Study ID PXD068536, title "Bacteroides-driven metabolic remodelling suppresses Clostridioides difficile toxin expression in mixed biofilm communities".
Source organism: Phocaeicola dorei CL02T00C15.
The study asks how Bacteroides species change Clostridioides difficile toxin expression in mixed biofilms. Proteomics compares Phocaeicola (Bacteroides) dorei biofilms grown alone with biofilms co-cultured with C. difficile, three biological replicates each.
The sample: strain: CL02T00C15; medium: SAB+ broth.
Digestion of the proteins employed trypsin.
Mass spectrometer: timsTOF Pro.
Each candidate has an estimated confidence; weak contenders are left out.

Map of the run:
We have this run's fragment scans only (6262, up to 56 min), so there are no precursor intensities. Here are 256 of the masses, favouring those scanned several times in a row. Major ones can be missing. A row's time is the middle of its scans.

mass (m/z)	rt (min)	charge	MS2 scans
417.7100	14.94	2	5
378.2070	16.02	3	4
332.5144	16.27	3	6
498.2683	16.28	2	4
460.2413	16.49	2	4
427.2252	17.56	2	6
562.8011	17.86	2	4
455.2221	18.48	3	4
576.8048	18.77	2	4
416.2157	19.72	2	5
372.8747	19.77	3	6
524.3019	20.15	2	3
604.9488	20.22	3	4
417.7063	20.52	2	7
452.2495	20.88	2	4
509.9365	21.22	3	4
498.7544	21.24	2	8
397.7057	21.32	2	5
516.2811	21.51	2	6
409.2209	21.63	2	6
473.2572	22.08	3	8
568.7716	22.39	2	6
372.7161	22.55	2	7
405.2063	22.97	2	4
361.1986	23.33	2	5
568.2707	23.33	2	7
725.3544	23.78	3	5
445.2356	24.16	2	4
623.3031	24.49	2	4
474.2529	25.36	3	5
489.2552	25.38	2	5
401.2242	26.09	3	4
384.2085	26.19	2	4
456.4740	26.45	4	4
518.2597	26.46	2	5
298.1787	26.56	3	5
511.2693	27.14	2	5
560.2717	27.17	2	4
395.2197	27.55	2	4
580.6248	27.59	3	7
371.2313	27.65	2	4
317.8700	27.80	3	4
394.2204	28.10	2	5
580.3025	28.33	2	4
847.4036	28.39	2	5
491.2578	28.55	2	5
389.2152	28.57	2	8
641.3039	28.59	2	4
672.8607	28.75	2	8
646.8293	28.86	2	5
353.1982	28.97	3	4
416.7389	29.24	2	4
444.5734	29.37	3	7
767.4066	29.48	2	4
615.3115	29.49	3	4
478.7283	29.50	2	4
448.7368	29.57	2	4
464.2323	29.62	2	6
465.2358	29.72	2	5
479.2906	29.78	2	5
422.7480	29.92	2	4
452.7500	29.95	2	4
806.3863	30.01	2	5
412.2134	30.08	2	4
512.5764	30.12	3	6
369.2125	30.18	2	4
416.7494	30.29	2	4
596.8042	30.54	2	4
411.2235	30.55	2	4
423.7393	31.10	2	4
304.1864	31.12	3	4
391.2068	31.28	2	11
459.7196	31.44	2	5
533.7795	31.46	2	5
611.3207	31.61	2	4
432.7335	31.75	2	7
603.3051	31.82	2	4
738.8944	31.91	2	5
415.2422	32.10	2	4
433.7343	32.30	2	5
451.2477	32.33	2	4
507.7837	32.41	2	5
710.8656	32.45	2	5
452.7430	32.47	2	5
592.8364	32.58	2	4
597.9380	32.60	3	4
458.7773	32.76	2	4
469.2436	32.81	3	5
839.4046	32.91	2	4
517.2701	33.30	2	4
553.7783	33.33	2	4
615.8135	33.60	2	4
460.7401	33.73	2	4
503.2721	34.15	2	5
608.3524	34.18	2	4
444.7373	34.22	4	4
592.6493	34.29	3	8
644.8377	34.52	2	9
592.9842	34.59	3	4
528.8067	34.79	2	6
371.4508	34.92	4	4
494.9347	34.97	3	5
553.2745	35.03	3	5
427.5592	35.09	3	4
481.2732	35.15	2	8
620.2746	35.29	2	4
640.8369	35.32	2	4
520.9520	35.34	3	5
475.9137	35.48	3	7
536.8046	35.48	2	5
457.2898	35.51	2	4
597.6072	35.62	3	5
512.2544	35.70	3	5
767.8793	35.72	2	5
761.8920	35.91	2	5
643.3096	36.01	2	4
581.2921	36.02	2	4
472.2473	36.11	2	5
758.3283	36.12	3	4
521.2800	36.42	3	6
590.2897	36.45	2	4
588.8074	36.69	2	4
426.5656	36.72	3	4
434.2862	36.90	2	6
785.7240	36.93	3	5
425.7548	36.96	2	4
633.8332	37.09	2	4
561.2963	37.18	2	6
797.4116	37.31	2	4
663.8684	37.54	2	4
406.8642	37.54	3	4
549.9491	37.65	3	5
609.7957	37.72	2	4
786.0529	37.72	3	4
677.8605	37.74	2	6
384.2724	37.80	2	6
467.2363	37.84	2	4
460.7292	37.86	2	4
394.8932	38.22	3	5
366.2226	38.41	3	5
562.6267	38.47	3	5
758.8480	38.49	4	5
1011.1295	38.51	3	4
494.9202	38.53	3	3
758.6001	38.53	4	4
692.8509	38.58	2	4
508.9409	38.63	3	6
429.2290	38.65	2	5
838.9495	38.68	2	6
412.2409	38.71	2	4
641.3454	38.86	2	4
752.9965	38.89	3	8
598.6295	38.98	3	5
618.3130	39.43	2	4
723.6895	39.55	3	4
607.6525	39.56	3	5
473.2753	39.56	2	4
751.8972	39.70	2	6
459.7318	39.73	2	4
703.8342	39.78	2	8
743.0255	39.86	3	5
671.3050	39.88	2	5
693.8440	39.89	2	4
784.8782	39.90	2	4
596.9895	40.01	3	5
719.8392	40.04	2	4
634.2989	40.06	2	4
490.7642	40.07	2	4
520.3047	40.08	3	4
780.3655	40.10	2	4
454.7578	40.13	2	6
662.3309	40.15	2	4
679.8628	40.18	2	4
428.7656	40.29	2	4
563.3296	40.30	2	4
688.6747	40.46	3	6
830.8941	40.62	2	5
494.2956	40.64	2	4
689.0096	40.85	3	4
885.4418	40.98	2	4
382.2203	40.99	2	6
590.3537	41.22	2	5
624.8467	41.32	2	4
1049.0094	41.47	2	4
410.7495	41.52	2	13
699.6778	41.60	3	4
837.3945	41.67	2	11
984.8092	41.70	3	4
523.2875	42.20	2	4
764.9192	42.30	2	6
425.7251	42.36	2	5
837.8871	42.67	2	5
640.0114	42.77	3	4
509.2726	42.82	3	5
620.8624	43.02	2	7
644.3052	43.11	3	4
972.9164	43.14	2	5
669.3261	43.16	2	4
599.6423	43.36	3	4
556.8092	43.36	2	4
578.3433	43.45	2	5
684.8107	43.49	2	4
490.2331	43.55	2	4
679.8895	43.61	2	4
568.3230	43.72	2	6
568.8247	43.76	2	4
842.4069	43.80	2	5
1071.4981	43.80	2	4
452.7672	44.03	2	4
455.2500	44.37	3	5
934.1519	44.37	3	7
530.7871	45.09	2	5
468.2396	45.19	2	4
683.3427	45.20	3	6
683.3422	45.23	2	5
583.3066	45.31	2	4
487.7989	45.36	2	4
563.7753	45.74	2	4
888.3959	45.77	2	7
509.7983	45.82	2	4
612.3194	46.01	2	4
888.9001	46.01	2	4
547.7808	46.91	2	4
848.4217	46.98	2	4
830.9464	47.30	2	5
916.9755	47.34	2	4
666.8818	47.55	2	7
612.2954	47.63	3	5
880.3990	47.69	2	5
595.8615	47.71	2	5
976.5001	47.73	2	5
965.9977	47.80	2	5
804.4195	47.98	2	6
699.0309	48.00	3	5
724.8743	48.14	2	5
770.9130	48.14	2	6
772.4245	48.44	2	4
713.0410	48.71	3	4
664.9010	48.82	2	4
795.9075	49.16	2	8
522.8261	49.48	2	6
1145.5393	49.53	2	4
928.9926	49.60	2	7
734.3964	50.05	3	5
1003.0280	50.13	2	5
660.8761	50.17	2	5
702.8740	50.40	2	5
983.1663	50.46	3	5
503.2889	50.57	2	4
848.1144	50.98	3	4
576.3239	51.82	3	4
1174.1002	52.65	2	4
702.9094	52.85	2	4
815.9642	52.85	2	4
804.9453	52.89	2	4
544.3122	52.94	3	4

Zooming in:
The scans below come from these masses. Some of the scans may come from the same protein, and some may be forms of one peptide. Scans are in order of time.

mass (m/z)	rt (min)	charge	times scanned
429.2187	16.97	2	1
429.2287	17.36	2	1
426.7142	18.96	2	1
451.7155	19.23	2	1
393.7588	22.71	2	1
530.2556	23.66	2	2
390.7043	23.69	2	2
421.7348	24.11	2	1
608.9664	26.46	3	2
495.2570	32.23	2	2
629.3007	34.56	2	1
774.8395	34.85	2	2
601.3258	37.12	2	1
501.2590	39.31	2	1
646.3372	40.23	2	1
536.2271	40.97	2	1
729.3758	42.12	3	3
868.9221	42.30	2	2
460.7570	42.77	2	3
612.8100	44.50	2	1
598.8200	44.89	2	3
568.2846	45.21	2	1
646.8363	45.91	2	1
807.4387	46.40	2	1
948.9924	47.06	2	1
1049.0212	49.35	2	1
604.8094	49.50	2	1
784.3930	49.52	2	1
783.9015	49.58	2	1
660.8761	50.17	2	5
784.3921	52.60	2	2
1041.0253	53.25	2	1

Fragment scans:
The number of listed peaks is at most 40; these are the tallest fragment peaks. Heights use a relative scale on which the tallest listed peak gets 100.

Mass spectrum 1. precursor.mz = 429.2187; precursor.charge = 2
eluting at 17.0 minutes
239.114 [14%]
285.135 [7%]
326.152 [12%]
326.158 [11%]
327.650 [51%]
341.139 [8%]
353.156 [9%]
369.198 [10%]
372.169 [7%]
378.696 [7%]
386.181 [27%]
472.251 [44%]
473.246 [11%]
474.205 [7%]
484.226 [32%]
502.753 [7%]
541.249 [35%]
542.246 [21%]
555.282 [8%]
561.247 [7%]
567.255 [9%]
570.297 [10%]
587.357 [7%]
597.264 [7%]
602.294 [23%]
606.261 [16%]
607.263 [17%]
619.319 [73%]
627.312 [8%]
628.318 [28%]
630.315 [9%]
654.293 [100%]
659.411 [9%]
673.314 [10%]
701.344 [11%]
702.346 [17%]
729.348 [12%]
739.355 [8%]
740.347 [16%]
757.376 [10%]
Candidate: THFPNNK
ID confidence: highly likely, 95%
Source protein: Putative beta-lactamase-inhibitor-like PepSY-like domain-containing protein (CE91St7_33670, A0AA37NWU1)
Assigned peaks: y4 at 472.251 | y5 at 619.319 | y6++ at 378.696 | b2 at 239.114 | b3 at 386.181 | y5-NH3 at 602.294 | y6-NH3 at 739.355

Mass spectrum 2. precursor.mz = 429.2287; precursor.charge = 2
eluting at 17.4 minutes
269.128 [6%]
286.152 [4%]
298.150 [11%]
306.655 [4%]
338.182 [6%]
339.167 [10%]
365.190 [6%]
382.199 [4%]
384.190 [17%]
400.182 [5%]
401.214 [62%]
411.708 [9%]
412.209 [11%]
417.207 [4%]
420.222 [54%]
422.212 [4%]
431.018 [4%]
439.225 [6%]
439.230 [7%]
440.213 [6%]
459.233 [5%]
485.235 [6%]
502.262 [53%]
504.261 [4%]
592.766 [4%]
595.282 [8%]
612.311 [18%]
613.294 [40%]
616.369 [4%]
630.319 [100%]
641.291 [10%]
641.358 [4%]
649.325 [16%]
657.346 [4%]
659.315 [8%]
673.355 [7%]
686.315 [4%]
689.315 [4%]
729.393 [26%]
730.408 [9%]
Candidate: QVQTPER
ID confidence: almost certain, 99%
Source protein: Do family serine endopeptidase (QNN11_11035, A0AA95KYA0)
Assigned peaks: y3 at 401.214 | y4 at 502.262 | y5 at 630.319 | y6 at 729.393 | y2-H2O at 286.152 | y3-NH3 at 384.190 | y4-NH3 at 485.235 | y5-H2O at 612.311 | y5-NH3 at 613.294 | y5-H2O++ at 306.655 | b3-H2O at 338.182 | b3-NH3 at 339.167 | b4-H2O at 439.230 | b4-NH3 at 440.213 | parent-H2O++ at 420.222

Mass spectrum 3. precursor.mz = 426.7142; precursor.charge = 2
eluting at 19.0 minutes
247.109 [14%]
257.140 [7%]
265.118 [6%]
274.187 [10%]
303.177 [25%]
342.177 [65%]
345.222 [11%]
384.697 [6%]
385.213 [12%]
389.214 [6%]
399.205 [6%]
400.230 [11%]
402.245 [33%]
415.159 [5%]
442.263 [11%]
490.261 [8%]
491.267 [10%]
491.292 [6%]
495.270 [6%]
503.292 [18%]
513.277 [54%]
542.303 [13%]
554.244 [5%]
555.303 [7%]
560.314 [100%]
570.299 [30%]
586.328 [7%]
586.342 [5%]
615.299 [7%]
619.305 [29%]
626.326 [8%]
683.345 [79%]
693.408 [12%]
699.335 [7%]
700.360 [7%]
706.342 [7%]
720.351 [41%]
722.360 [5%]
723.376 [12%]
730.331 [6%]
Candidate: EYGTVQR
ID confidence: almost certain, 99%
Source protein: Do family serine endopeptidase (QNN11_11035, A0AA95KYA0)
Assigned peaks: y2 at 303.177 | y3 at 402.245 | y4 at 503.292 | y5 at 560.314 | y6 at 723.376 | y5-H2O at 542.303 | a2 at 265.118

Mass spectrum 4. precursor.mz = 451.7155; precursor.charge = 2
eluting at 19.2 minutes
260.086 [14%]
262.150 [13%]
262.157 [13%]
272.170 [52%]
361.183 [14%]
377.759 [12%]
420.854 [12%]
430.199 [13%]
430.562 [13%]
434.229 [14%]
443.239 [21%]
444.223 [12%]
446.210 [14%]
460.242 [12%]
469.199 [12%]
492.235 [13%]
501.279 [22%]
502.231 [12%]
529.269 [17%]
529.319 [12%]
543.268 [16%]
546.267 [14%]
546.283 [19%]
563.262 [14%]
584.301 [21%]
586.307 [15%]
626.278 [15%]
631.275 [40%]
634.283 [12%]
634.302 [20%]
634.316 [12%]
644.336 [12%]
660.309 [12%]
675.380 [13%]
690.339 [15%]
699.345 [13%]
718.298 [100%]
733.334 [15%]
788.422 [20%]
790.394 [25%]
Candidate: ALSEDDPR
ID confidence: highly likely, 95%
Source protein: 2,3-bisphosphoglycerate-dependent phosphoglycerate mutase (gpmA, A0AA37NHI8)
Assigned peaks: y2 at 272.170 | y4 at 502.231 | y5 at 631.275 | y6 at 718.298

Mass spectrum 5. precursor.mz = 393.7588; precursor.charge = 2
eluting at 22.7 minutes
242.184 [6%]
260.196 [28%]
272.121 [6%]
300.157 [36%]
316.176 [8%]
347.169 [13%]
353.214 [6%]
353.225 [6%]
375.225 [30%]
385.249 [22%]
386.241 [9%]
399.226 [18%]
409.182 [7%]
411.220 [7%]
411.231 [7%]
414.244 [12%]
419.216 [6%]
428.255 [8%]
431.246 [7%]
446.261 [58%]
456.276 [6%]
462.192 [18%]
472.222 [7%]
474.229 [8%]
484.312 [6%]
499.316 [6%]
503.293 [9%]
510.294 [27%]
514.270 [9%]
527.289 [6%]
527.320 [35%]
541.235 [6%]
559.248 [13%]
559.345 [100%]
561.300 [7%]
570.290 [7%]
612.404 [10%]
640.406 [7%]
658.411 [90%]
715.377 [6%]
Candidate: KVIADLK
ID confidence: almost certain, 99%
Source protein: Do family serine endopeptidase (QNN11_11035, A0AA95KYA0)
Assigned peaks: y2 at 260.196 | y3 at 375.225 | y4 at 446.261 | y5 at 559.345 | y6 at 658.411 | b5 at 527.320 | b6 at 640.406 | y4-H2O at 428.255 | b5-NH3 at 510.294 | a6 at 612.404 | parent-NH3++ at 385.249 | internal IAD at 300.157 | internal VIAD at 399.226

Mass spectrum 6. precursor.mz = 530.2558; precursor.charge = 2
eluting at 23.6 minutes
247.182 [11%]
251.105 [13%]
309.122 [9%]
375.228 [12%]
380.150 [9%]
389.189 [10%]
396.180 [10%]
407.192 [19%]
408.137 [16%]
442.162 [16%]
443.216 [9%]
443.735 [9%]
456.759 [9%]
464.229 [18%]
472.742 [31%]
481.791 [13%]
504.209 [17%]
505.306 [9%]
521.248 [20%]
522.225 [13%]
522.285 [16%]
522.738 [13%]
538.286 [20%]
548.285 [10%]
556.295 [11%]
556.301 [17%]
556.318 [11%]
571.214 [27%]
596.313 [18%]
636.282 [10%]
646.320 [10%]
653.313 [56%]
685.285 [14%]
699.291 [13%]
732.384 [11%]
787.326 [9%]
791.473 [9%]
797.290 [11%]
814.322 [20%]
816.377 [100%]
Candidate: DKYDYEVK
ID confidence: almost certain, 99%
Source protein: Putative beta-lactamase-inhibitor-like PepSY-like domain-containing protein (CE91St7_33670, A0AA37NWU1)
Assigned peaks: y3 at 375.228 | y4 at 538.286 | y5 at 653.313 | y6 at 816.377 | y7++ at 472.742 | b3 at 407.192 | b4 at 522.225 | b5 at 685.285 | b6 at 814.322 | y5-NH3 at 636.282 | y7-NH3++ at 464.229 | b3-H2O at 389.189 | b4-H2O at 504.209 | b6-NH3 at 797.290 | parent-H2O++ at 521.248 | internal DYE at 408.137 | internal YDY at 442.162

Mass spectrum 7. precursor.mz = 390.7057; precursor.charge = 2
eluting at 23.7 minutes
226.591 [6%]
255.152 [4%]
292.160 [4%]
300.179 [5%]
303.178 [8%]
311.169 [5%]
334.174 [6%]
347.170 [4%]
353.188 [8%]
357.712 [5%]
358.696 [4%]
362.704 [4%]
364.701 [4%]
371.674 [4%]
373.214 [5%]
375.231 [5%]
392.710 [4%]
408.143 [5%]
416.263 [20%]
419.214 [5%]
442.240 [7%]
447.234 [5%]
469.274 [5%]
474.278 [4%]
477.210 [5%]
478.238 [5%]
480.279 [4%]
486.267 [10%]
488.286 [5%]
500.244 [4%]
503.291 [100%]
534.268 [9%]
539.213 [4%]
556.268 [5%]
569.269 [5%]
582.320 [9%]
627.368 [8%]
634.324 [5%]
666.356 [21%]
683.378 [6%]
Candidate: GGYSLQR
ID confidence: almost certain, 98%
Source protein: RagB/SusD family nutrient uptake outer membrane protein (QNN11_20065, A0AA95HN50)
Assigned peaks: y2 at 303.178 | y3 at 416.263 | y4 at 503.291 | y5 at 666.356 | b5 at 478.238 | y4-NH3 at 486.267 | y6-H2O++ at 353.188

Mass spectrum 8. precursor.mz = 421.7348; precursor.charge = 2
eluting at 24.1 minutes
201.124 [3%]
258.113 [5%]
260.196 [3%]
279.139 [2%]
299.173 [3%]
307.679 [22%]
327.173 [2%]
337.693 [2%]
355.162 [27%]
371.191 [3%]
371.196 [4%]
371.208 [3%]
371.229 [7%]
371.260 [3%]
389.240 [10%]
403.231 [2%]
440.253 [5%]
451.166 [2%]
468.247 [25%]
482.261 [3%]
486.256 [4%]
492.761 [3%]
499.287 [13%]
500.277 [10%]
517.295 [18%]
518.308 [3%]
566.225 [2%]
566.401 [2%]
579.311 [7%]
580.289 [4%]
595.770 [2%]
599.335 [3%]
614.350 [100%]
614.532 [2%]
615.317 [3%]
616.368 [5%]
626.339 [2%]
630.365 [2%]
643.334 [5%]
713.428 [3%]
Candidate: EVPQELK
ID confidence: almost certain, 99%
Source protein: Do family serine endopeptidase (QNN11_11035, A0AA95KYA0)
Assigned peaks: y2 at 260.196 | y3 at 389.240 | y4 at 517.295 | y5 at 614.350 | y5++ at 307.679 | y3-H2O at 371.229 | y4-H2O at 499.287 | a2 at 201.124 | internal PQE at 355.162 | internal QEL at 371.191 | internal PQEL at 468.247

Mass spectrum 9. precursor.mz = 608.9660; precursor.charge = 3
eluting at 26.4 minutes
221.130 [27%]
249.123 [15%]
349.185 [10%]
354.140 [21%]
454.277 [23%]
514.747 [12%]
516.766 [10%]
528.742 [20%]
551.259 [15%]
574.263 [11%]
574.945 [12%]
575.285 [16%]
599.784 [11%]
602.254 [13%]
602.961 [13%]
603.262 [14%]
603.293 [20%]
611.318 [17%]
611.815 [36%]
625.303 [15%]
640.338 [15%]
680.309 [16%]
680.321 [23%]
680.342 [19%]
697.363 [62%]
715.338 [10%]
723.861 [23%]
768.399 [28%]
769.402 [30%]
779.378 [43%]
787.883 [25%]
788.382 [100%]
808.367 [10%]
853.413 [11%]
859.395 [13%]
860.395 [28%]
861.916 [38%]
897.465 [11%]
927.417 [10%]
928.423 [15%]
Candidate: no peptide assigned
Several fragments fit a peptide of similar m/z: TFESHPIDQAGADHGIK [z=3] - b2 at 249.123 | y4 at 454.277 | b5 at 602.254 | y6 at 640.338 | y7 at 697.363 | y8 at 768.399 | b8 at 927.417

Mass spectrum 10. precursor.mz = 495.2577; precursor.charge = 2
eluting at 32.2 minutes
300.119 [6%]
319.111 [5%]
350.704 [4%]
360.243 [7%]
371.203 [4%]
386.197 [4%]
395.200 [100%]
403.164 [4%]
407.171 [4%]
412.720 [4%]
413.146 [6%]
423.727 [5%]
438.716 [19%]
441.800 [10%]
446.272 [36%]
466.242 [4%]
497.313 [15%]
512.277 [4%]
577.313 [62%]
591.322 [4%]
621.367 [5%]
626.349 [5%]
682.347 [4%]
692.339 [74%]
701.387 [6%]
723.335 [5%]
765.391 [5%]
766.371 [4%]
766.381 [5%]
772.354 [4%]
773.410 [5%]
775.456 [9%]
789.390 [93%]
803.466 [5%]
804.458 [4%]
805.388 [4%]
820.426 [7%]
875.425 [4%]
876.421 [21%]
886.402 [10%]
Candidate: ISPDMSIAR
ID confidence: almost certain, 99%
Source protein: Ribosome-binding factor A (rbfA, A0A076IZE7)
Assigned peaks: y4 at 446.272 | y5 at 577.313 | y6 at 692.339 | y7 at 789.390 | y7++ at 395.200 | y8 at 876.421 | y8++ at 438.716 | y7-H2O++ at 386.197 | internal SPD at 300.119

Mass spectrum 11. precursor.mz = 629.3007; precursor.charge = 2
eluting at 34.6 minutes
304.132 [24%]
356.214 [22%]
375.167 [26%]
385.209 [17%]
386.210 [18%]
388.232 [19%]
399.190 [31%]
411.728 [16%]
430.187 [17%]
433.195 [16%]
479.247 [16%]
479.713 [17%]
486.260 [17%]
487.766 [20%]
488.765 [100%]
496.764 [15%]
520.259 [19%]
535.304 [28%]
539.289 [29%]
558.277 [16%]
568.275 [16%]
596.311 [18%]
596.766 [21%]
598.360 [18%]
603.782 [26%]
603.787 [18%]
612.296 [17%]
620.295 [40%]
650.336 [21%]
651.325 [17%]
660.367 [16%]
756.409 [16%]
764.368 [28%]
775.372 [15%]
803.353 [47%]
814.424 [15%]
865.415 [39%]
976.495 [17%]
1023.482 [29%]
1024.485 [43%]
Candidate: SFSATNDFVNR
ID confidence: almost certain, 99%
Source protein: Peptidase S41 (CE91St7_02550, A0AA37KDT2)
Assigned peaks: y3 at 388.232 | y4 at 535.304 | y5 at 650.336 | y6 at 764.368 | y7 at 865.415 | y9 at 1023.482 | b3-H2O at 304.132 | b4-H2O at 375.167 | parent-H2O++ at 620.295

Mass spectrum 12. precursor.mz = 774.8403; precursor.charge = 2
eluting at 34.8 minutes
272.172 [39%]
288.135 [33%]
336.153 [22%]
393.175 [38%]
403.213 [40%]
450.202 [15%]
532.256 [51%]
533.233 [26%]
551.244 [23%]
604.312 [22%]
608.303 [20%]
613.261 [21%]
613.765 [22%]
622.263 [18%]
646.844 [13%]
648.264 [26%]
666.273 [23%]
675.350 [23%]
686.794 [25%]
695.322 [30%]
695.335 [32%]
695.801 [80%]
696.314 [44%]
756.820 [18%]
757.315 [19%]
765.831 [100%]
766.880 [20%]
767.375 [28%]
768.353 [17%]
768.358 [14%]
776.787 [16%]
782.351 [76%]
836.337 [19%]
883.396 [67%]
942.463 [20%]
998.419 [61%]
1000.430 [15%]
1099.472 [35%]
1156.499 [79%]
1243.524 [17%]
Candidate: GTFSGTDTSYEMPR
ID confidence: almost certain, 99%
Source protein: RagB/SusD family nutrient uptake outer membrane protein (QNN11_20065, A0AA95HN50)
Assigned peaks: y2 at 272.172 | y3 at 403.213 | y4 at 532.256 | y5 at 695.322 | y6 at 782.351 | y7 at 883.396 | y8 at 998.419 | y9 at 1099.472 | y10 at 1156.499 | y11 at 1243.524 | y11++ at 622.263 | y12++ at 695.801 | b4 at 393.175 | b5 at 450.202 | b6 at 551.244 | b7 at 666.273 | y11-H2O++ at 613.261 | y12-H2O++ at 686.794 | b3-H2O at 288.135 | b6-H2O at 533.233 | b7-H2O at 648.264 | b9-H2O at 836.337 | parent-H2O++ at 765.831 | internal TFS at 336.153 | y11-H2O++ isotope at 613.765

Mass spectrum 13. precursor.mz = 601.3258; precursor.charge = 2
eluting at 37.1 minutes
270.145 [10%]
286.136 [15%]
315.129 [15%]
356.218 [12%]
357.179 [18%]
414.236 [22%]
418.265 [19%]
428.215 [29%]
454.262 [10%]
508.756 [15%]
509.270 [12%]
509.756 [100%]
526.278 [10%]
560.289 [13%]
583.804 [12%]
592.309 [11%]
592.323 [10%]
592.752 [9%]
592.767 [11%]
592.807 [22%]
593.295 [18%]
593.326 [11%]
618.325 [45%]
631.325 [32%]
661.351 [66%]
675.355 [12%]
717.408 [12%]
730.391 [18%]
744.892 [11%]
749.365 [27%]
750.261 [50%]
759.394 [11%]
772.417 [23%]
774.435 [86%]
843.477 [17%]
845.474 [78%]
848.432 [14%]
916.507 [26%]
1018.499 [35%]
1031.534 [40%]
Candidate: GLDAALNEAVTK
ID confidence: almost certain, 99%
Source protein: Large ribosomal subunit protein bL28 (rpmB, A0A076J908)
Assigned peaks: y4 at 418.265 | y6 at 661.351 | y7 at 774.435 | y8 at 845.474 | y9 at 916.507 | y10 at 1031.534 | b3 at 286.136 | b4 at 357.179 | b5 at 428.215 | y8-H2O++ at 414.236 | parent-H2O++ at 592.323 | parent-NH3++ at 592.807 | internal NEA at 315.129

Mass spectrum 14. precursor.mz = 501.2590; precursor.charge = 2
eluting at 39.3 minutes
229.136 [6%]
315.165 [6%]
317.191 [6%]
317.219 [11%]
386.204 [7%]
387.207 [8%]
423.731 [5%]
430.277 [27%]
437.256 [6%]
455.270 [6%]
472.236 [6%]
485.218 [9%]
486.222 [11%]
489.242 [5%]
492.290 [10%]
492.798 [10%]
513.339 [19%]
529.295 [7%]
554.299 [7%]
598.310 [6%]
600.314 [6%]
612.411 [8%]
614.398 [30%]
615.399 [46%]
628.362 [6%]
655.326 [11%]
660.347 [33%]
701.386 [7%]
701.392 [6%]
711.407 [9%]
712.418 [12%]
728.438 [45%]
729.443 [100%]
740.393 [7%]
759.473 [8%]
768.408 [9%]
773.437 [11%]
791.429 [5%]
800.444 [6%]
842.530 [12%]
Candidate: NNIWEAVR
ID confidence: highly likely, 90%
Source protein: RagB/SusD family nutrient uptake outer membrane protein (QNN11_20065, A0AA95HN50)
Assigned peaks: y5 at 660.347 | y6 at 773.437
Probably co-isolated: ASINLALAAR [z=2] - y3 at 317.191 | b4 at 386.204 | y4 at 430.277 | y6 at 614.398 | y7 at 728.438

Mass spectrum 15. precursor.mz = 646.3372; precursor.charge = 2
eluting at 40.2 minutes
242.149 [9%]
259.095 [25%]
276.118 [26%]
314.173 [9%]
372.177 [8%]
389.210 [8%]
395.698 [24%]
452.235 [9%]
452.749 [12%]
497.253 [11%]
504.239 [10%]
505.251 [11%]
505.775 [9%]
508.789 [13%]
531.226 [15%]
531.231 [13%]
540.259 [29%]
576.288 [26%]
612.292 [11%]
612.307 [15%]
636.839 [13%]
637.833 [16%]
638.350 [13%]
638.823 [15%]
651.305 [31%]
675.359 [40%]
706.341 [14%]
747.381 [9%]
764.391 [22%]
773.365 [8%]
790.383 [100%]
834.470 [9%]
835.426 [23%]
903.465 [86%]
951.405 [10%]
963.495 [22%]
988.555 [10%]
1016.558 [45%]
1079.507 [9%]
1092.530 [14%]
Candidate: RANYAVDLIQE
ID confidence: almost certain, 99%
Source protein: Do family serine endopeptidase (QNN11_11035, A0AA95KYA0)
Assigned peaks: y2 at 276.118 | y3 at 389.210 | b4 at 505.251 | b5 at 576.288 | b6 at 675.359 | b7 at 790.383 | b7++ at 395.698 | b8 at 903.465 | b8++ at 452.235 | b9 at 1016.558 | b9++ at 508.789 | y2-NH3 at 259.095 | y3-NH3 at 372.177 | b7-NH3 at 773.365 | a9 at 988.555 | parent-NH3++ at 637.833 | internal IQ at 242.149

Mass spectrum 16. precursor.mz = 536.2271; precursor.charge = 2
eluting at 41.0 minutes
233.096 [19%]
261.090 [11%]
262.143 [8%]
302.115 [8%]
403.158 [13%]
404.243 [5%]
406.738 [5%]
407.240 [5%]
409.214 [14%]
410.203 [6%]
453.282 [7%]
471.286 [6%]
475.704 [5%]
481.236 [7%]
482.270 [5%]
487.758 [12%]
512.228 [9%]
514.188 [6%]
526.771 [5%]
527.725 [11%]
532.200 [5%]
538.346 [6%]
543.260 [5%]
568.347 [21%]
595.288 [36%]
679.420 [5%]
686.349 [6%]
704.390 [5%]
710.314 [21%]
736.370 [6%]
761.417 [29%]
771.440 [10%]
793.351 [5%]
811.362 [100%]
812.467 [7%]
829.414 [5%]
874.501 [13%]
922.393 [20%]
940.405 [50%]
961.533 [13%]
Candidate: METDWFDK
ID confidence: almost certain, 99%
Source protein: Putative beta-lactamase-inhibitor-like PepSY-like domain-containing protein (CE91St7_33670, A0AA37NWU1)
Assigned peaks: y2 at 262.143 | y4 at 595.288 | y5 at 710.314 | y6 at 811.362 | y7 at 940.405 | b2 at 261.090 | y6-H2O at 793.351 | y7-H2O at 922.393 | a2 at 233.096 | internal DW at 302.115 | internal TDW at 403.158 | internal ETDW at 532.200

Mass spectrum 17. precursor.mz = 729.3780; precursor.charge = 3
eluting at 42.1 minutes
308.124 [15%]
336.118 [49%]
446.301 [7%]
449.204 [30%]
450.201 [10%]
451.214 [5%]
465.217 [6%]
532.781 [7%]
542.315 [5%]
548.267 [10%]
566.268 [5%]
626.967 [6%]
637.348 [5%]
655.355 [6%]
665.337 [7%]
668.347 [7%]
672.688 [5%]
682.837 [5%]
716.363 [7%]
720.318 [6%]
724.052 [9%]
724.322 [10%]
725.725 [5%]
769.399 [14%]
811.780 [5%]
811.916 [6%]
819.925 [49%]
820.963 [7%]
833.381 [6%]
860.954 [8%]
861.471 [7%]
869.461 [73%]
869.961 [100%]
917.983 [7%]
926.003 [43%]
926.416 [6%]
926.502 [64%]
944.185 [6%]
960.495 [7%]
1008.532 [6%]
Candidate: DGYIVTNNHVIDNADVISVK
ID confidence: highly likely, 90%
Source protein: Do family serine endopeptidase (QNN11_11035, A0AA95KYA0)
Assigned peaks: y4 at 446.301 | y9 at 960.495 | y12++ at 655.355 | y14++ at 769.399 | y15++ at 819.925 | y16++ at 869.461 | y17++ at 926.003 | b3 at 336.118 | b4 at 449.204 | b5 at 548.267 | y16-NH3++ at 860.954 | a3 at 308.124 | internal NNHV at 465.217 | y16++ isotope at 869.961 | y17++ isotope at 926.502

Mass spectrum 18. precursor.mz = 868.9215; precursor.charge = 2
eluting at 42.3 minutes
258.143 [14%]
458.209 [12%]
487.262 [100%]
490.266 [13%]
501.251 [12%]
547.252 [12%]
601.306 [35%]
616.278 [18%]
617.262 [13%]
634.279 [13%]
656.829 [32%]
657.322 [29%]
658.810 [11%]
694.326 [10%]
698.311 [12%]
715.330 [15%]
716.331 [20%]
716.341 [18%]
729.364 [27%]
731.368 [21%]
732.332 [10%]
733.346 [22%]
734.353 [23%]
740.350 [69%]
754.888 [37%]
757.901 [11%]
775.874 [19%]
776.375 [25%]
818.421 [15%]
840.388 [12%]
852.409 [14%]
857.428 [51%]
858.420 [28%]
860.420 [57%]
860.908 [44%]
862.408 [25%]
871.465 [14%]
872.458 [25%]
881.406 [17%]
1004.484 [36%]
Candidate: SVAFNDVFQQNPNTR
ID confidence: almost certain, 99%
Source protein: Do family serine endopeptidase (QNN11_11035, A0AA95KYA0)
Assigned peaks: y4 at 487.262 | y5 at 601.306 | y6 at 729.364 | y7 at 857.428 | y8 at 1004.484 | y12++ at 740.350 | y13++ at 775.874 | b3 at 258.143 | b6 at 634.279 | b7 at 733.346 | y7-NH3 at 840.388 | b5-H2O at 501.251 | b6-H2O at 616.278 | b6-NH3 at 617.262 | b7-H2O at 715.330 | b7-NH3 at 716.331 | b8-H2O at 862.408 | parent-NH3++ at 860.420 | y13++ isotope at 776.375

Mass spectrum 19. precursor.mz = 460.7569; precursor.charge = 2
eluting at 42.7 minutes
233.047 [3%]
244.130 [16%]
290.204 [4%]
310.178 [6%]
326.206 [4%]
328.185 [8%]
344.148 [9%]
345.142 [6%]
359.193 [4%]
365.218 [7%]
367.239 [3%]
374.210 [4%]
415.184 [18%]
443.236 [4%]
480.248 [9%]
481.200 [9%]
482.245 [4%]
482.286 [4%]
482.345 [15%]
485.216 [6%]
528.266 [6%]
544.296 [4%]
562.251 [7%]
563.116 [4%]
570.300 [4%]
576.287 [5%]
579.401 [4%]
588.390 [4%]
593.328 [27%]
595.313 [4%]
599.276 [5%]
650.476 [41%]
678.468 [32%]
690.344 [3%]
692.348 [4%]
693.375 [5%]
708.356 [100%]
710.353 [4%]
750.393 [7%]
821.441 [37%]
Candidate: VIDIDAFK
ID confidence: almost certain, 99%
Source protein: RagB/SusD family nutrient uptake outer membrane protein (QNN11_20065, A0AA95HN50)
Assigned peaks: y3 at 365.218 | y4 at 480.248 | y5 at 593.328 | y6 at 708.356 | y7 at 821.441 | b3 at 328.185 | y6-H2O at 690.344 | b3-H2O at 310.178 | internal DID at 344.148 | internal DIDA at 415.184

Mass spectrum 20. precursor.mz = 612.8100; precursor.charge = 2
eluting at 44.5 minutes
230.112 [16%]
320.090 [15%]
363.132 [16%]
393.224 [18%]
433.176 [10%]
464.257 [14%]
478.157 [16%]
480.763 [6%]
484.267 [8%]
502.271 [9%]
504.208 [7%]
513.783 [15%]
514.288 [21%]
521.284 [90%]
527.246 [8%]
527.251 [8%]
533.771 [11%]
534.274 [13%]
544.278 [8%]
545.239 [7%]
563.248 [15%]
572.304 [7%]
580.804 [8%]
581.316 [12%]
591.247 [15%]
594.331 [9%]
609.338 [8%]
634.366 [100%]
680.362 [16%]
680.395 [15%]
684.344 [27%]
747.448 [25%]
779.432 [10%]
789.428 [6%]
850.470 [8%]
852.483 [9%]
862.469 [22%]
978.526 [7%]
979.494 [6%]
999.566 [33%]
Candidate: SAGM[+15.9949]DILGAAFR
ID confidence: almost certain, 99%
Source protein: Do family serine endopeptidase (QNN11_11035, A0AA95KYA0)
Assigned peaks: y3 at 393.224 | y4 at 464.257 | y5 at 521.284 | y6 at 634.366 | y7 at 747.448 | y8 at 862.469 | y10++ at 533.771 | b4 at 363.132 | b5 at 478.157 | b6 at 591.247 | b6-CH4SO at 527.246 | a6 at 563.248 | parent-CH4SO++ at 580.804 | internal GM[+15.9949]D at 320.090 | internal GM[+15.9949]DI at 433.176 | y10++ isotope at 534.274
Probably co-isolated: DMQAVFTIDGK [z=2] - b5 at 545.239 | y6 at 680.362 | y7 at 779.432 | y8 at 850.470 | y9 at 978.526

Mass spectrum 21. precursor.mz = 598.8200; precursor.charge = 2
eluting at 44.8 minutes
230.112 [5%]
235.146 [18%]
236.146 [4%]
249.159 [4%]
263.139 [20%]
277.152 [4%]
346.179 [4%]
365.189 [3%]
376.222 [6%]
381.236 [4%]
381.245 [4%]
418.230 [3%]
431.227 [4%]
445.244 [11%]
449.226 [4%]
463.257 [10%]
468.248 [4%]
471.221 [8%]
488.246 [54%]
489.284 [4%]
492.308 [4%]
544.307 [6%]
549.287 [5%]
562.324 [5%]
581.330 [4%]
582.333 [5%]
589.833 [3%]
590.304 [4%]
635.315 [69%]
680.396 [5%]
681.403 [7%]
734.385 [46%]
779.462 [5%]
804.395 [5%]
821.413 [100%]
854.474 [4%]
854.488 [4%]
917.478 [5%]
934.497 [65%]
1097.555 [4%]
Candidate: VYLSVFPSER
ID confidence: almost certain, 99%
Source protein: Ribosome-binding factor A (rbfA, A0A076IZE7)
Assigned peaks: y4 at 488.246 | y5 at 635.315 | y6 at 734.385 | y7 at 821.413 | y8 at 934.497 | y9 at 1097.555 | y9++ at 549.287 | b2 at 263.139 | b3 at 376.222 | b4 at 463.257 | b5 at 562.324 | y4-NH3 at 471.221 | y7-NH3 at 804.395 | y8-NH3 at 917.478 | b4-H2O at 445.244 | b5-H2O at 544.307 | a2 at 235.146 | parent-NH3++ at 590.304 | internal SVFP at 431.227

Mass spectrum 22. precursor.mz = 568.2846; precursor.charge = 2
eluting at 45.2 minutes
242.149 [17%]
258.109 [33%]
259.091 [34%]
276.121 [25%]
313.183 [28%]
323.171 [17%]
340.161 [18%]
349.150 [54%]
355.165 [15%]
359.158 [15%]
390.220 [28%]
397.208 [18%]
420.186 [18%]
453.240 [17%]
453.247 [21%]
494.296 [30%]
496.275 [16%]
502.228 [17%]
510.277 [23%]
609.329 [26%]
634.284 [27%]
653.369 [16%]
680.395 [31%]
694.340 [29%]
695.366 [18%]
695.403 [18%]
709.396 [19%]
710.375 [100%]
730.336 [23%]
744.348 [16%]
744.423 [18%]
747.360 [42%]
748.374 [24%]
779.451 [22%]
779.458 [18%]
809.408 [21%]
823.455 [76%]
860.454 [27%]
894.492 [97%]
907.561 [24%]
Compared with scan 15, the neutral mass is about 156.11 Da lighter. Shared peaks include scan 15's y2. Shifted by that mass: scan 15's b4 to 349.150 (b3 here), b5 to 420.186 (b4 here), b7 to 634.284 (b6 here), b8 to 747.360 (b7 here), b9 to 860.454 (b8 here).
Candidate: ANYAVDLIQE
ID confidence: almost certain, 99%
Source protein: Do family serine endopeptidase (QNN11_11035, A0AA95KYA0)
Assigned peaks: y2 at 276.121 | b3 at 349.150 | b4 at 420.186 | b6 at 634.284 | b7 at 747.360 | b8 at 860.454 | y2-H2O at 258.109 | y2-NH3 at 259.091 | b5-NH3 at 502.228 | b7-NH3 at 730.336

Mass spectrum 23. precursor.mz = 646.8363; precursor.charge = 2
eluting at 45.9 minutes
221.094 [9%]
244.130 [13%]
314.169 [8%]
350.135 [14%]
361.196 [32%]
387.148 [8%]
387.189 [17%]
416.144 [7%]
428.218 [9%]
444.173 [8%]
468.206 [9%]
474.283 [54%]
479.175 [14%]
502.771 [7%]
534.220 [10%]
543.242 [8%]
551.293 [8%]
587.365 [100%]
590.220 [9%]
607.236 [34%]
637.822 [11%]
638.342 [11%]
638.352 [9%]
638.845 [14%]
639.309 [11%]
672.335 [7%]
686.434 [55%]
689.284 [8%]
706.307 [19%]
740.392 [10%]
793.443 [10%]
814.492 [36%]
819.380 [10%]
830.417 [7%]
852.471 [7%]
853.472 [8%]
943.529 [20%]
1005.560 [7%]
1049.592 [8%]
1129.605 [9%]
Candidate: YGEEQVLIWR
ID confidence: almost certain, 99%
Source protein: 2,3-bisphosphoglycerate-dependent phosphoglycerate mutase (gpmA, A0AA37NHI8)
Assigned peaks: y2 at 361.196 | y3 at 474.283 | y4 at 587.365 | y5 at 686.434 | y6 at 814.492 | y7 at 943.529 | y9 at 1129.605 | b2 at 221.094 | b3 at 350.135 | b4 at 479.175 | b5 at 607.236 | b6 at 706.307 | b7 at 819.380 | b5-NH3 at 590.220 | b6-NH3 at 689.284 | parent-H2O++ at 637.822 | internal EEQ at 387.148 | internal GEEQ at 444.173

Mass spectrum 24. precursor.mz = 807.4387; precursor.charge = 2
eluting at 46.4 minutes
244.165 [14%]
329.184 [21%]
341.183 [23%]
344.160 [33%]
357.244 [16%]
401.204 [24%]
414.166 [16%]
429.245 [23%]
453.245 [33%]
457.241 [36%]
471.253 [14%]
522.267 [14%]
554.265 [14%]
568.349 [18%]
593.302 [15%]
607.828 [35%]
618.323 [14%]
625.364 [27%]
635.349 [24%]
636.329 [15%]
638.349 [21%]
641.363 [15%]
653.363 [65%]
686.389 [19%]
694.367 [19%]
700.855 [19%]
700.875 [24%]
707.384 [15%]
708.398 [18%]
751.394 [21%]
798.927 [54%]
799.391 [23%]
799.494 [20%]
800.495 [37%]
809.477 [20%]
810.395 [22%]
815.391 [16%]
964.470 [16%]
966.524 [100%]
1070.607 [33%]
Candidate: no reliable match

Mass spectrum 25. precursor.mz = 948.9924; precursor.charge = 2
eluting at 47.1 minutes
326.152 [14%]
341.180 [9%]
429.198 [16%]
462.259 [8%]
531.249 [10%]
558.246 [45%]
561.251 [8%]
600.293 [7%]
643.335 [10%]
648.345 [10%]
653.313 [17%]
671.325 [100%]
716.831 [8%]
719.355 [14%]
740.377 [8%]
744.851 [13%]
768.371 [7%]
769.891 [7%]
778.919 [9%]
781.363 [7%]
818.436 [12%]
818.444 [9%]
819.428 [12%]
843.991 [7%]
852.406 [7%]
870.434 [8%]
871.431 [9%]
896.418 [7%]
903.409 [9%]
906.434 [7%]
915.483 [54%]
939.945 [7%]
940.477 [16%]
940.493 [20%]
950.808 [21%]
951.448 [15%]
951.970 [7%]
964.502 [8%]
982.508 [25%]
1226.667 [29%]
Candidate: IEADELPTIPVGDSEALK
ID confidence: highly likely, 90%
Source protein: Do family serine endopeptidase (QNN11_11035, A0AA95KYA0)
Assigned peaks: y7 at 719.355 | y8 at 818.436 | y9 at 915.483 | y12 at 1226.667 | b4 at 429.198 | b5 at 558.246 | b6 at 671.325 | b7 at 768.371 | b9 at 982.508 | y16-NH3++ at 819.428 | b6-H2O at 653.313 | b9-H2O at 964.502 | a6 at 643.335 | parent-NH3++ at 940.477

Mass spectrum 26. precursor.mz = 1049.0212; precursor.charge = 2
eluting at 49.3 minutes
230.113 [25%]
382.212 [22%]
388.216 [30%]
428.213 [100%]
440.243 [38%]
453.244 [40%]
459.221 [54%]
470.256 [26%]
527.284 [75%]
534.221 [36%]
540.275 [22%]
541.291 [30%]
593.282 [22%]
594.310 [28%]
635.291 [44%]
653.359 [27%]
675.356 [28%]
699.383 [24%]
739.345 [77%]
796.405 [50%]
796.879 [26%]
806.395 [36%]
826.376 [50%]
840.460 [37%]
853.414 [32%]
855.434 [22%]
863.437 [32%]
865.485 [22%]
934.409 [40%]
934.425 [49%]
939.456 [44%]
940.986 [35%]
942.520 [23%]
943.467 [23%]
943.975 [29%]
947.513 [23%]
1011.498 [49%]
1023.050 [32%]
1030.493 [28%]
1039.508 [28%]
Candidate: AATQSPDQVLFLSGM[+15.9949]FPSGK
ID confidence: highly likely, 90%
Source protein: Do family serine endopeptidase (QNN11_11035, A0AA95KYA0)
Assigned peaks: y4 at 388.216 | y7 at 739.345 | y8 at 826.376 | y9 at 939.456 | y16++ at 863.437 | b5 at 459.221 | b10 at 1011.498

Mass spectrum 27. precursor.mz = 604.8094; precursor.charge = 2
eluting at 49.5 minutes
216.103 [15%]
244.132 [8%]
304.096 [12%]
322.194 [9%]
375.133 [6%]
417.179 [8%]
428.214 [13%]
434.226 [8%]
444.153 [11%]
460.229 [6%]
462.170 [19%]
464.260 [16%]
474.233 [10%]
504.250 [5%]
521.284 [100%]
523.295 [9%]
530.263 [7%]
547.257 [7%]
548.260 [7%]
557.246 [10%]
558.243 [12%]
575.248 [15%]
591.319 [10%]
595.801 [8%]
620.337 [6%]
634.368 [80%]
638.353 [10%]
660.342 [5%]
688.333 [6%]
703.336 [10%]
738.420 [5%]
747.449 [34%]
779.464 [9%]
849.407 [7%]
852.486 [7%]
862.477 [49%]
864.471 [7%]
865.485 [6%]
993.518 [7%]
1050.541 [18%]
Relative to scan 20, this peptide measures about 16.00 Da lighter. Recurring here: scan 20's y4, y5, y6, y7 and y8. Moved by the same mass: that scan's b6 to 575.248.
Candidate: SAGMDILGAAFR
ID confidence: almost certain, 99%
Source protein: Do family serine endopeptidase (QNN11_11035, A0AA95KYA0)
Assigned peaks: y4 at 464.260 | y5 at 521.284 | y6 at 634.368 | y7 at 747.449 | y8 at 862.477 | y9 at 993.518 | y10 at 1050.541 | b5 at 462.170 | b6 at 575.248 | b7 at 688.333 | y5-NH3 at 504.250 | b5-H2O at 444.153 | b6-H2O at 557.246 | a6 at 547.257 | a7 at 660.342 | parent-H2O++ at 595.801 | internal GMD at 304.096 | internal AGMD at 375.133 | internal GMDI at 417.179

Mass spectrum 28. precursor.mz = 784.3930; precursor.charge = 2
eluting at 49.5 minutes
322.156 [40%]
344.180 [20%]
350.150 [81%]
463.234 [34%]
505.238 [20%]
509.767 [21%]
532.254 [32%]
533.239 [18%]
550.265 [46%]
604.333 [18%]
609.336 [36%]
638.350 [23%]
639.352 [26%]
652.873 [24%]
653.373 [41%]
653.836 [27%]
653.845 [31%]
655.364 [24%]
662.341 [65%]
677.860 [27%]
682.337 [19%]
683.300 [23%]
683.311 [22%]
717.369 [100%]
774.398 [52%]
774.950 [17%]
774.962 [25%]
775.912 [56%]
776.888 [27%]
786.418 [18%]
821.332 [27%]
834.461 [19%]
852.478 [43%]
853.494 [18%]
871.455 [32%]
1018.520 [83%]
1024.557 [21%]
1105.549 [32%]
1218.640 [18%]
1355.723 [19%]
Candidate: WYLSPFPSTEVNK
ID confidence: highly likely, 90%
Source protein: RagB/SusD family nutrient uptake outer membrane protein (QNN11_20065, A0AA95HN50)
Assigned peaks: y7 at 774.398 | y9 at 1018.520 | y9++ at 509.767 | y10 at 1105.549 | y11 at 1218.640 | b2 at 350.150 | b3 at 463.234 | b4 at 550.265 | b4-H2O at 532.254 | a2 at 322.156

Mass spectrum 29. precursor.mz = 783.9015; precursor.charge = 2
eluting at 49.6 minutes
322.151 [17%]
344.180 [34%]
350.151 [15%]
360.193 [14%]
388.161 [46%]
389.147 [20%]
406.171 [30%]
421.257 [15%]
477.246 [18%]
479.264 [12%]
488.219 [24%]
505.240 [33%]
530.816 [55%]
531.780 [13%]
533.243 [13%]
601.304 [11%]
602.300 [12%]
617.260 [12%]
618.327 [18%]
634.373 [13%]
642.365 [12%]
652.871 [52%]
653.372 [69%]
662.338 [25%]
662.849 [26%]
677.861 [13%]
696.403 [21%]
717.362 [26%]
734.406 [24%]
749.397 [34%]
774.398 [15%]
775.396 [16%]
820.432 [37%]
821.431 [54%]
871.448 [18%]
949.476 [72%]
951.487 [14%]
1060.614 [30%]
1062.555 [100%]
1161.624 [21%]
Candidate: NGSFVLEADNVVFR
ID confidence: almost certain, 99%
Source protein: DUF4251 domain-containing protein (CE91St7_36030, A0A076INL3)
Assigned peaks: y3 at 421.257 | y5 at 634.373 | y6 at 749.397 | y7 at 820.432 | y8 at 949.476 | y9 at 1062.555 | y9++ at 531.780 | y10 at 1161.624 | b4 at 406.171 | b5 at 505.240 | b6 at 618.327 | b4-H2O at 388.161 | b4-NH3 at 389.147 | b5-NH3 at 488.219 | b6-NH3 at 601.304 | a5 at 477.246 | parent-NH3++ at 775.396

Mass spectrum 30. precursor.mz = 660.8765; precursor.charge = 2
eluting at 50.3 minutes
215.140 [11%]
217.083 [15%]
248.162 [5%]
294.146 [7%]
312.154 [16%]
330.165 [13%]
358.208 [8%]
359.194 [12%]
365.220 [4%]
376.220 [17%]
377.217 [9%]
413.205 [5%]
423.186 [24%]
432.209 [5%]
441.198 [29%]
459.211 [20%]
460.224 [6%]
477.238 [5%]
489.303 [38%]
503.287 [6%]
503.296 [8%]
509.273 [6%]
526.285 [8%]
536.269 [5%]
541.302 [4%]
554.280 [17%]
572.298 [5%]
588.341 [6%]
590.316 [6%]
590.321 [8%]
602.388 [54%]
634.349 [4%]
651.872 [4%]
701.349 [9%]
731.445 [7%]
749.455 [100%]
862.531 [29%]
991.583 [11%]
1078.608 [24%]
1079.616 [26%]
Candidate: ELSEIFLLQTK
ID confidence: almost certain, 99%
Source protein: Ribosome-binding factor A (rbfA, A0A076IZE7)
Assigned peaks: y2 at 248.162 | y3 at 376.220 | y4 at 489.303 | y5 at 602.388 | y6 at 749.455 | y7 at 862.531 | y8 at 991.583 | y9 at 1078.608 | b3 at 330.165 | b4 at 459.211 | b5 at 572.298 | y3-H2O at 358.208 | y3-NH3 at 359.194 | y6-H2O at 731.445 | b3-H2O at 312.154 | b4-H2O at 441.198 | b5-H2O at 554.280 | b6-H2O at 701.349 | a2 at 215.140 | parent-H2O++ at 651.872 | internal SE at 217.083 | internal SEIF at 477.238 | internal EIFL at 503.287 | y9 isotope at 1079.616

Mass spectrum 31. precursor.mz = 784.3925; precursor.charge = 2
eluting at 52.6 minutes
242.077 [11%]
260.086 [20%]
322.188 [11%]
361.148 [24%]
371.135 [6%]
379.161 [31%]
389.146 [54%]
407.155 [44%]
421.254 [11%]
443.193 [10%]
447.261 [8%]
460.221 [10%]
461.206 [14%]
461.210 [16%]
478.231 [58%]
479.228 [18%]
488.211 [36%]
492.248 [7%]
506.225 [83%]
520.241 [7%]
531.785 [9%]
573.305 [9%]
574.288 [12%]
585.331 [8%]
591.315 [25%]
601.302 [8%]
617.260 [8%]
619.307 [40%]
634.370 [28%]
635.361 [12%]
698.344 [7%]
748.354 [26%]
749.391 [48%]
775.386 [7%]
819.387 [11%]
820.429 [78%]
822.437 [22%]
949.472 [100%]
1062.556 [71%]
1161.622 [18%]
Relative to scan 29, this peptide measures about 0.98 Da heavier. Shared peaks include that scan's y3, y5, y6, y7, y8, y9, y9++ and y10. Moved by the same mass: scan 29's b4 to 407.155, b5 to 506.225, b6 to 619.307.
Candidate: N[+0.9840]GSFVLEADNVVFR
ID confidence: almost certain, 99%
Source protein: DUF4251 domain-containing protein (CE91St7_36030, A0A076INL3)
Assigned peaks: y2 at 322.188 | y3 at 421.254 | y5 at 634.370 | y6 at 749.391 | y7 at 820.429 | y8 at 949.472 | y9 at 1062.556 | y9++ at 531.785 | y10 at 1161.622 | b3 at 260.086 | b4 at 407.155 | b5 at 506.225 | b6 at 619.307 | b7 at 748.354 | b8 at 819.387 | b3-H2O at 242.077 | b4-H2O at 389.146 | b5-H2O at 488.211 | b6-H2O at 601.302 | a4 at 379.161 | a5 at 478.231 | a6 at 591.315 | parent-H2O++ at 775.386 | internal SFVL at 447.261

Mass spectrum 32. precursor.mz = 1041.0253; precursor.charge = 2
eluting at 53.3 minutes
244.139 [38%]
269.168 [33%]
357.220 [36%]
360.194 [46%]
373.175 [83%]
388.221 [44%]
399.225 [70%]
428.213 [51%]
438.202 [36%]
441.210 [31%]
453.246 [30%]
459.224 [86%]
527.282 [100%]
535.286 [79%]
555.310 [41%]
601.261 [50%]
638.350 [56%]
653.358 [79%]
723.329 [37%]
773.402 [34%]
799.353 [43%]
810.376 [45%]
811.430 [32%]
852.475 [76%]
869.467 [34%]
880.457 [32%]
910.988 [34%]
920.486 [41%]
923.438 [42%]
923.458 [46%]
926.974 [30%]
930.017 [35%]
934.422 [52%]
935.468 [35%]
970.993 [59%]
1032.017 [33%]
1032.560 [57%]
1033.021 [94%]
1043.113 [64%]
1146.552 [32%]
Relative to scan 26, this peptide measures about 15.99 Da lighter. Recurring here: that scan's b5 and y4. Shifted by that mass: that scan's y8 to 810.376, y9 to 923.458.
Candidate: AATQSPDQVLFLSGMFPSGK
ID confidence: highly likely, 90%
Source protein: Do family serine endopeptidase (QNN11_11035, A0AA95KYA0)
Assigned peaks: y4 at 388.221 | y5 at 535.286 | y8 at 810.376 | y9 at 923.458 | b5 at 459.224 | b8 at 799.353 | b5-H2O at 441.210 | parent-H2O++ at 1032.017

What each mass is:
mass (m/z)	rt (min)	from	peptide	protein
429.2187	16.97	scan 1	THFPNNK	Putative beta-lactamase-inhibitor-like PepSY-like domain-containing protein (A0AA37NWU1)
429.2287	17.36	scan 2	QVQTPER	Do family serine endopeptidase (A0AA95KYA0)
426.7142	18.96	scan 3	EYGTVQR	Do family serine endopeptidase (A0AA95KYA0)
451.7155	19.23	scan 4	ALSEDDPR	gpmA
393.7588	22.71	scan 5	KVIADLK	Do family serine endopeptidase (A0AA95KYA0)
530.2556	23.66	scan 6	DKYDYEVK	Putative beta-lactamase-inhibitor-like PepSY-like domain-containing protein (A0AA37NWU1)
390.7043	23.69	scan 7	GGYSLQR	RagB/SusD family nutrient uptake outer membrane protein (A0AA95HN50)
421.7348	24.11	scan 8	EVPQELK	Do family serine endopeptidase (A0AA95KYA0)
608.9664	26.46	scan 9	unlabelled	-
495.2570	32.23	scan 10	ISPDMSIAR	rbfA
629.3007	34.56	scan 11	SFSATNDFVNR	Peptidase S41 (A0AA37KDT2)
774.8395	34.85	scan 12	GTFSGTDTSYEMPR	RagB/SusD family nutrient uptake outer membrane protein (A0AA95HN50)
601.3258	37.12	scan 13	GLDAALNEAVTK	rpmB
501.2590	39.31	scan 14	NNIWEAVR	RagB/SusD family nutrient uptake outer membrane protein (A0AA95HN50)
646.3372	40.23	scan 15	RANYAVDLIQE	Do family serine endopeptidase (A0AA95KYA0)
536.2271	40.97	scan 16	METDWFDK	Putative beta-lactamase-inhibitor-like PepSY-like domain-containing protein (A0AA37NWU1)
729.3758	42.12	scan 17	DGYIVTNNHVIDNADVISVK	Do family serine endopeptidase (A0AA95KYA0)
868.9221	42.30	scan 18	SVAFNDVFQQNPNTR	Do family serine endopeptidase (A0AA95KYA0)
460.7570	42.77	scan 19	VIDIDAFK	RagB/SusD family nutrient uptake outer membrane protein (A0AA95HN50)
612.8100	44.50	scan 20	SAGM[+15.9949]DILGAAFR	Do family serine endopeptidase (A0AA95KYA0)
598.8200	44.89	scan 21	VYLSVFPSER	rbfA
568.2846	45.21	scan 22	ANYAVDLIQE	Do family serine endopeptidase (A0AA95KYA0)
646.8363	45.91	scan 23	YGEEQVLIWR	gpmA
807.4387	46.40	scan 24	unlabelled	-
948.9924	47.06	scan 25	IEADELPTIPVGDSEALK	Do family serine endopeptidase (A0AA95KYA0)
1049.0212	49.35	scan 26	AATQSPDQVLFLSGM[+15.9949]FPSGK	Do family serine endopeptidase (A0AA95KYA0)
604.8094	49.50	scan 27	SAGMDILGAAFR	Do family serine endopeptidase (A0AA95KYA0)
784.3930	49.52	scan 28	WYLSPFPSTEVNK	RagB/SusD family nutrient uptake outer membrane protein (A0AA95HN50)
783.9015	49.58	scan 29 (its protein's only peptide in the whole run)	NGSFVLEADNVVFR	DUF4251 domain-containing protein (A0A076INL3) (rests on one peptide)
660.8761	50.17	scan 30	ELSEIFLLQTK	rbfA
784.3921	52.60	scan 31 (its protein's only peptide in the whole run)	N[+0.9840]GSFVLEADNVVFR	DUF4251 domain-containing protein (A0A076INL3) (rests on one peptide)
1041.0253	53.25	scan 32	AATQSPDQVLFLSGMFPSGK	Do family serine endopeptidase (A0AA95KYA0)

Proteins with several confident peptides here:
- Scans 1, 6 and 16: 3 peptides of Putative beta-lactamase-inhibitor-like PepSY-like domain-containing protein (CE91St7_33670, A0AA37NWU1). These scans cover residues 44-50, 56-63 and 121-128 of its 148 residues.
- Scans 2, 3, 5, 8, 15, 17, 18, 20, 22, 25, 26, 27 and 32: 11 peptides of Do family serine endopeptidase (QNN11_11035, A0AA95KYA0). These scans cover residues 37-51, 115-121, 133-152, 177-194, 285-298, 409-427 and 477-507 of its 507 residues.
- Scans 4 and 23: 2 peptides of 2,3-bisphosphoglycerate-dependent phosphoglycerate mutase (gpmA, A0AA37NHI8). These scans cover residues 116-125 and 134-141 of its 264 residues.
- Scans 7, 12, 14, 19 and 28: 5 peptides of RagB/SusD family nutrient uptake outer membrane protein (QNN11_20065, A0AA95HN50). These scans cover residues 130-137, 187-200, 300-306, 337-344 and 636-648 of its 658 residues.
- Scans 10, 21 and 30: 3 peptides of Ribosome-binding factor A (rbfA, A0A076IZE7). These scans cover residues 16-26 and 40-58 of its 111 residues.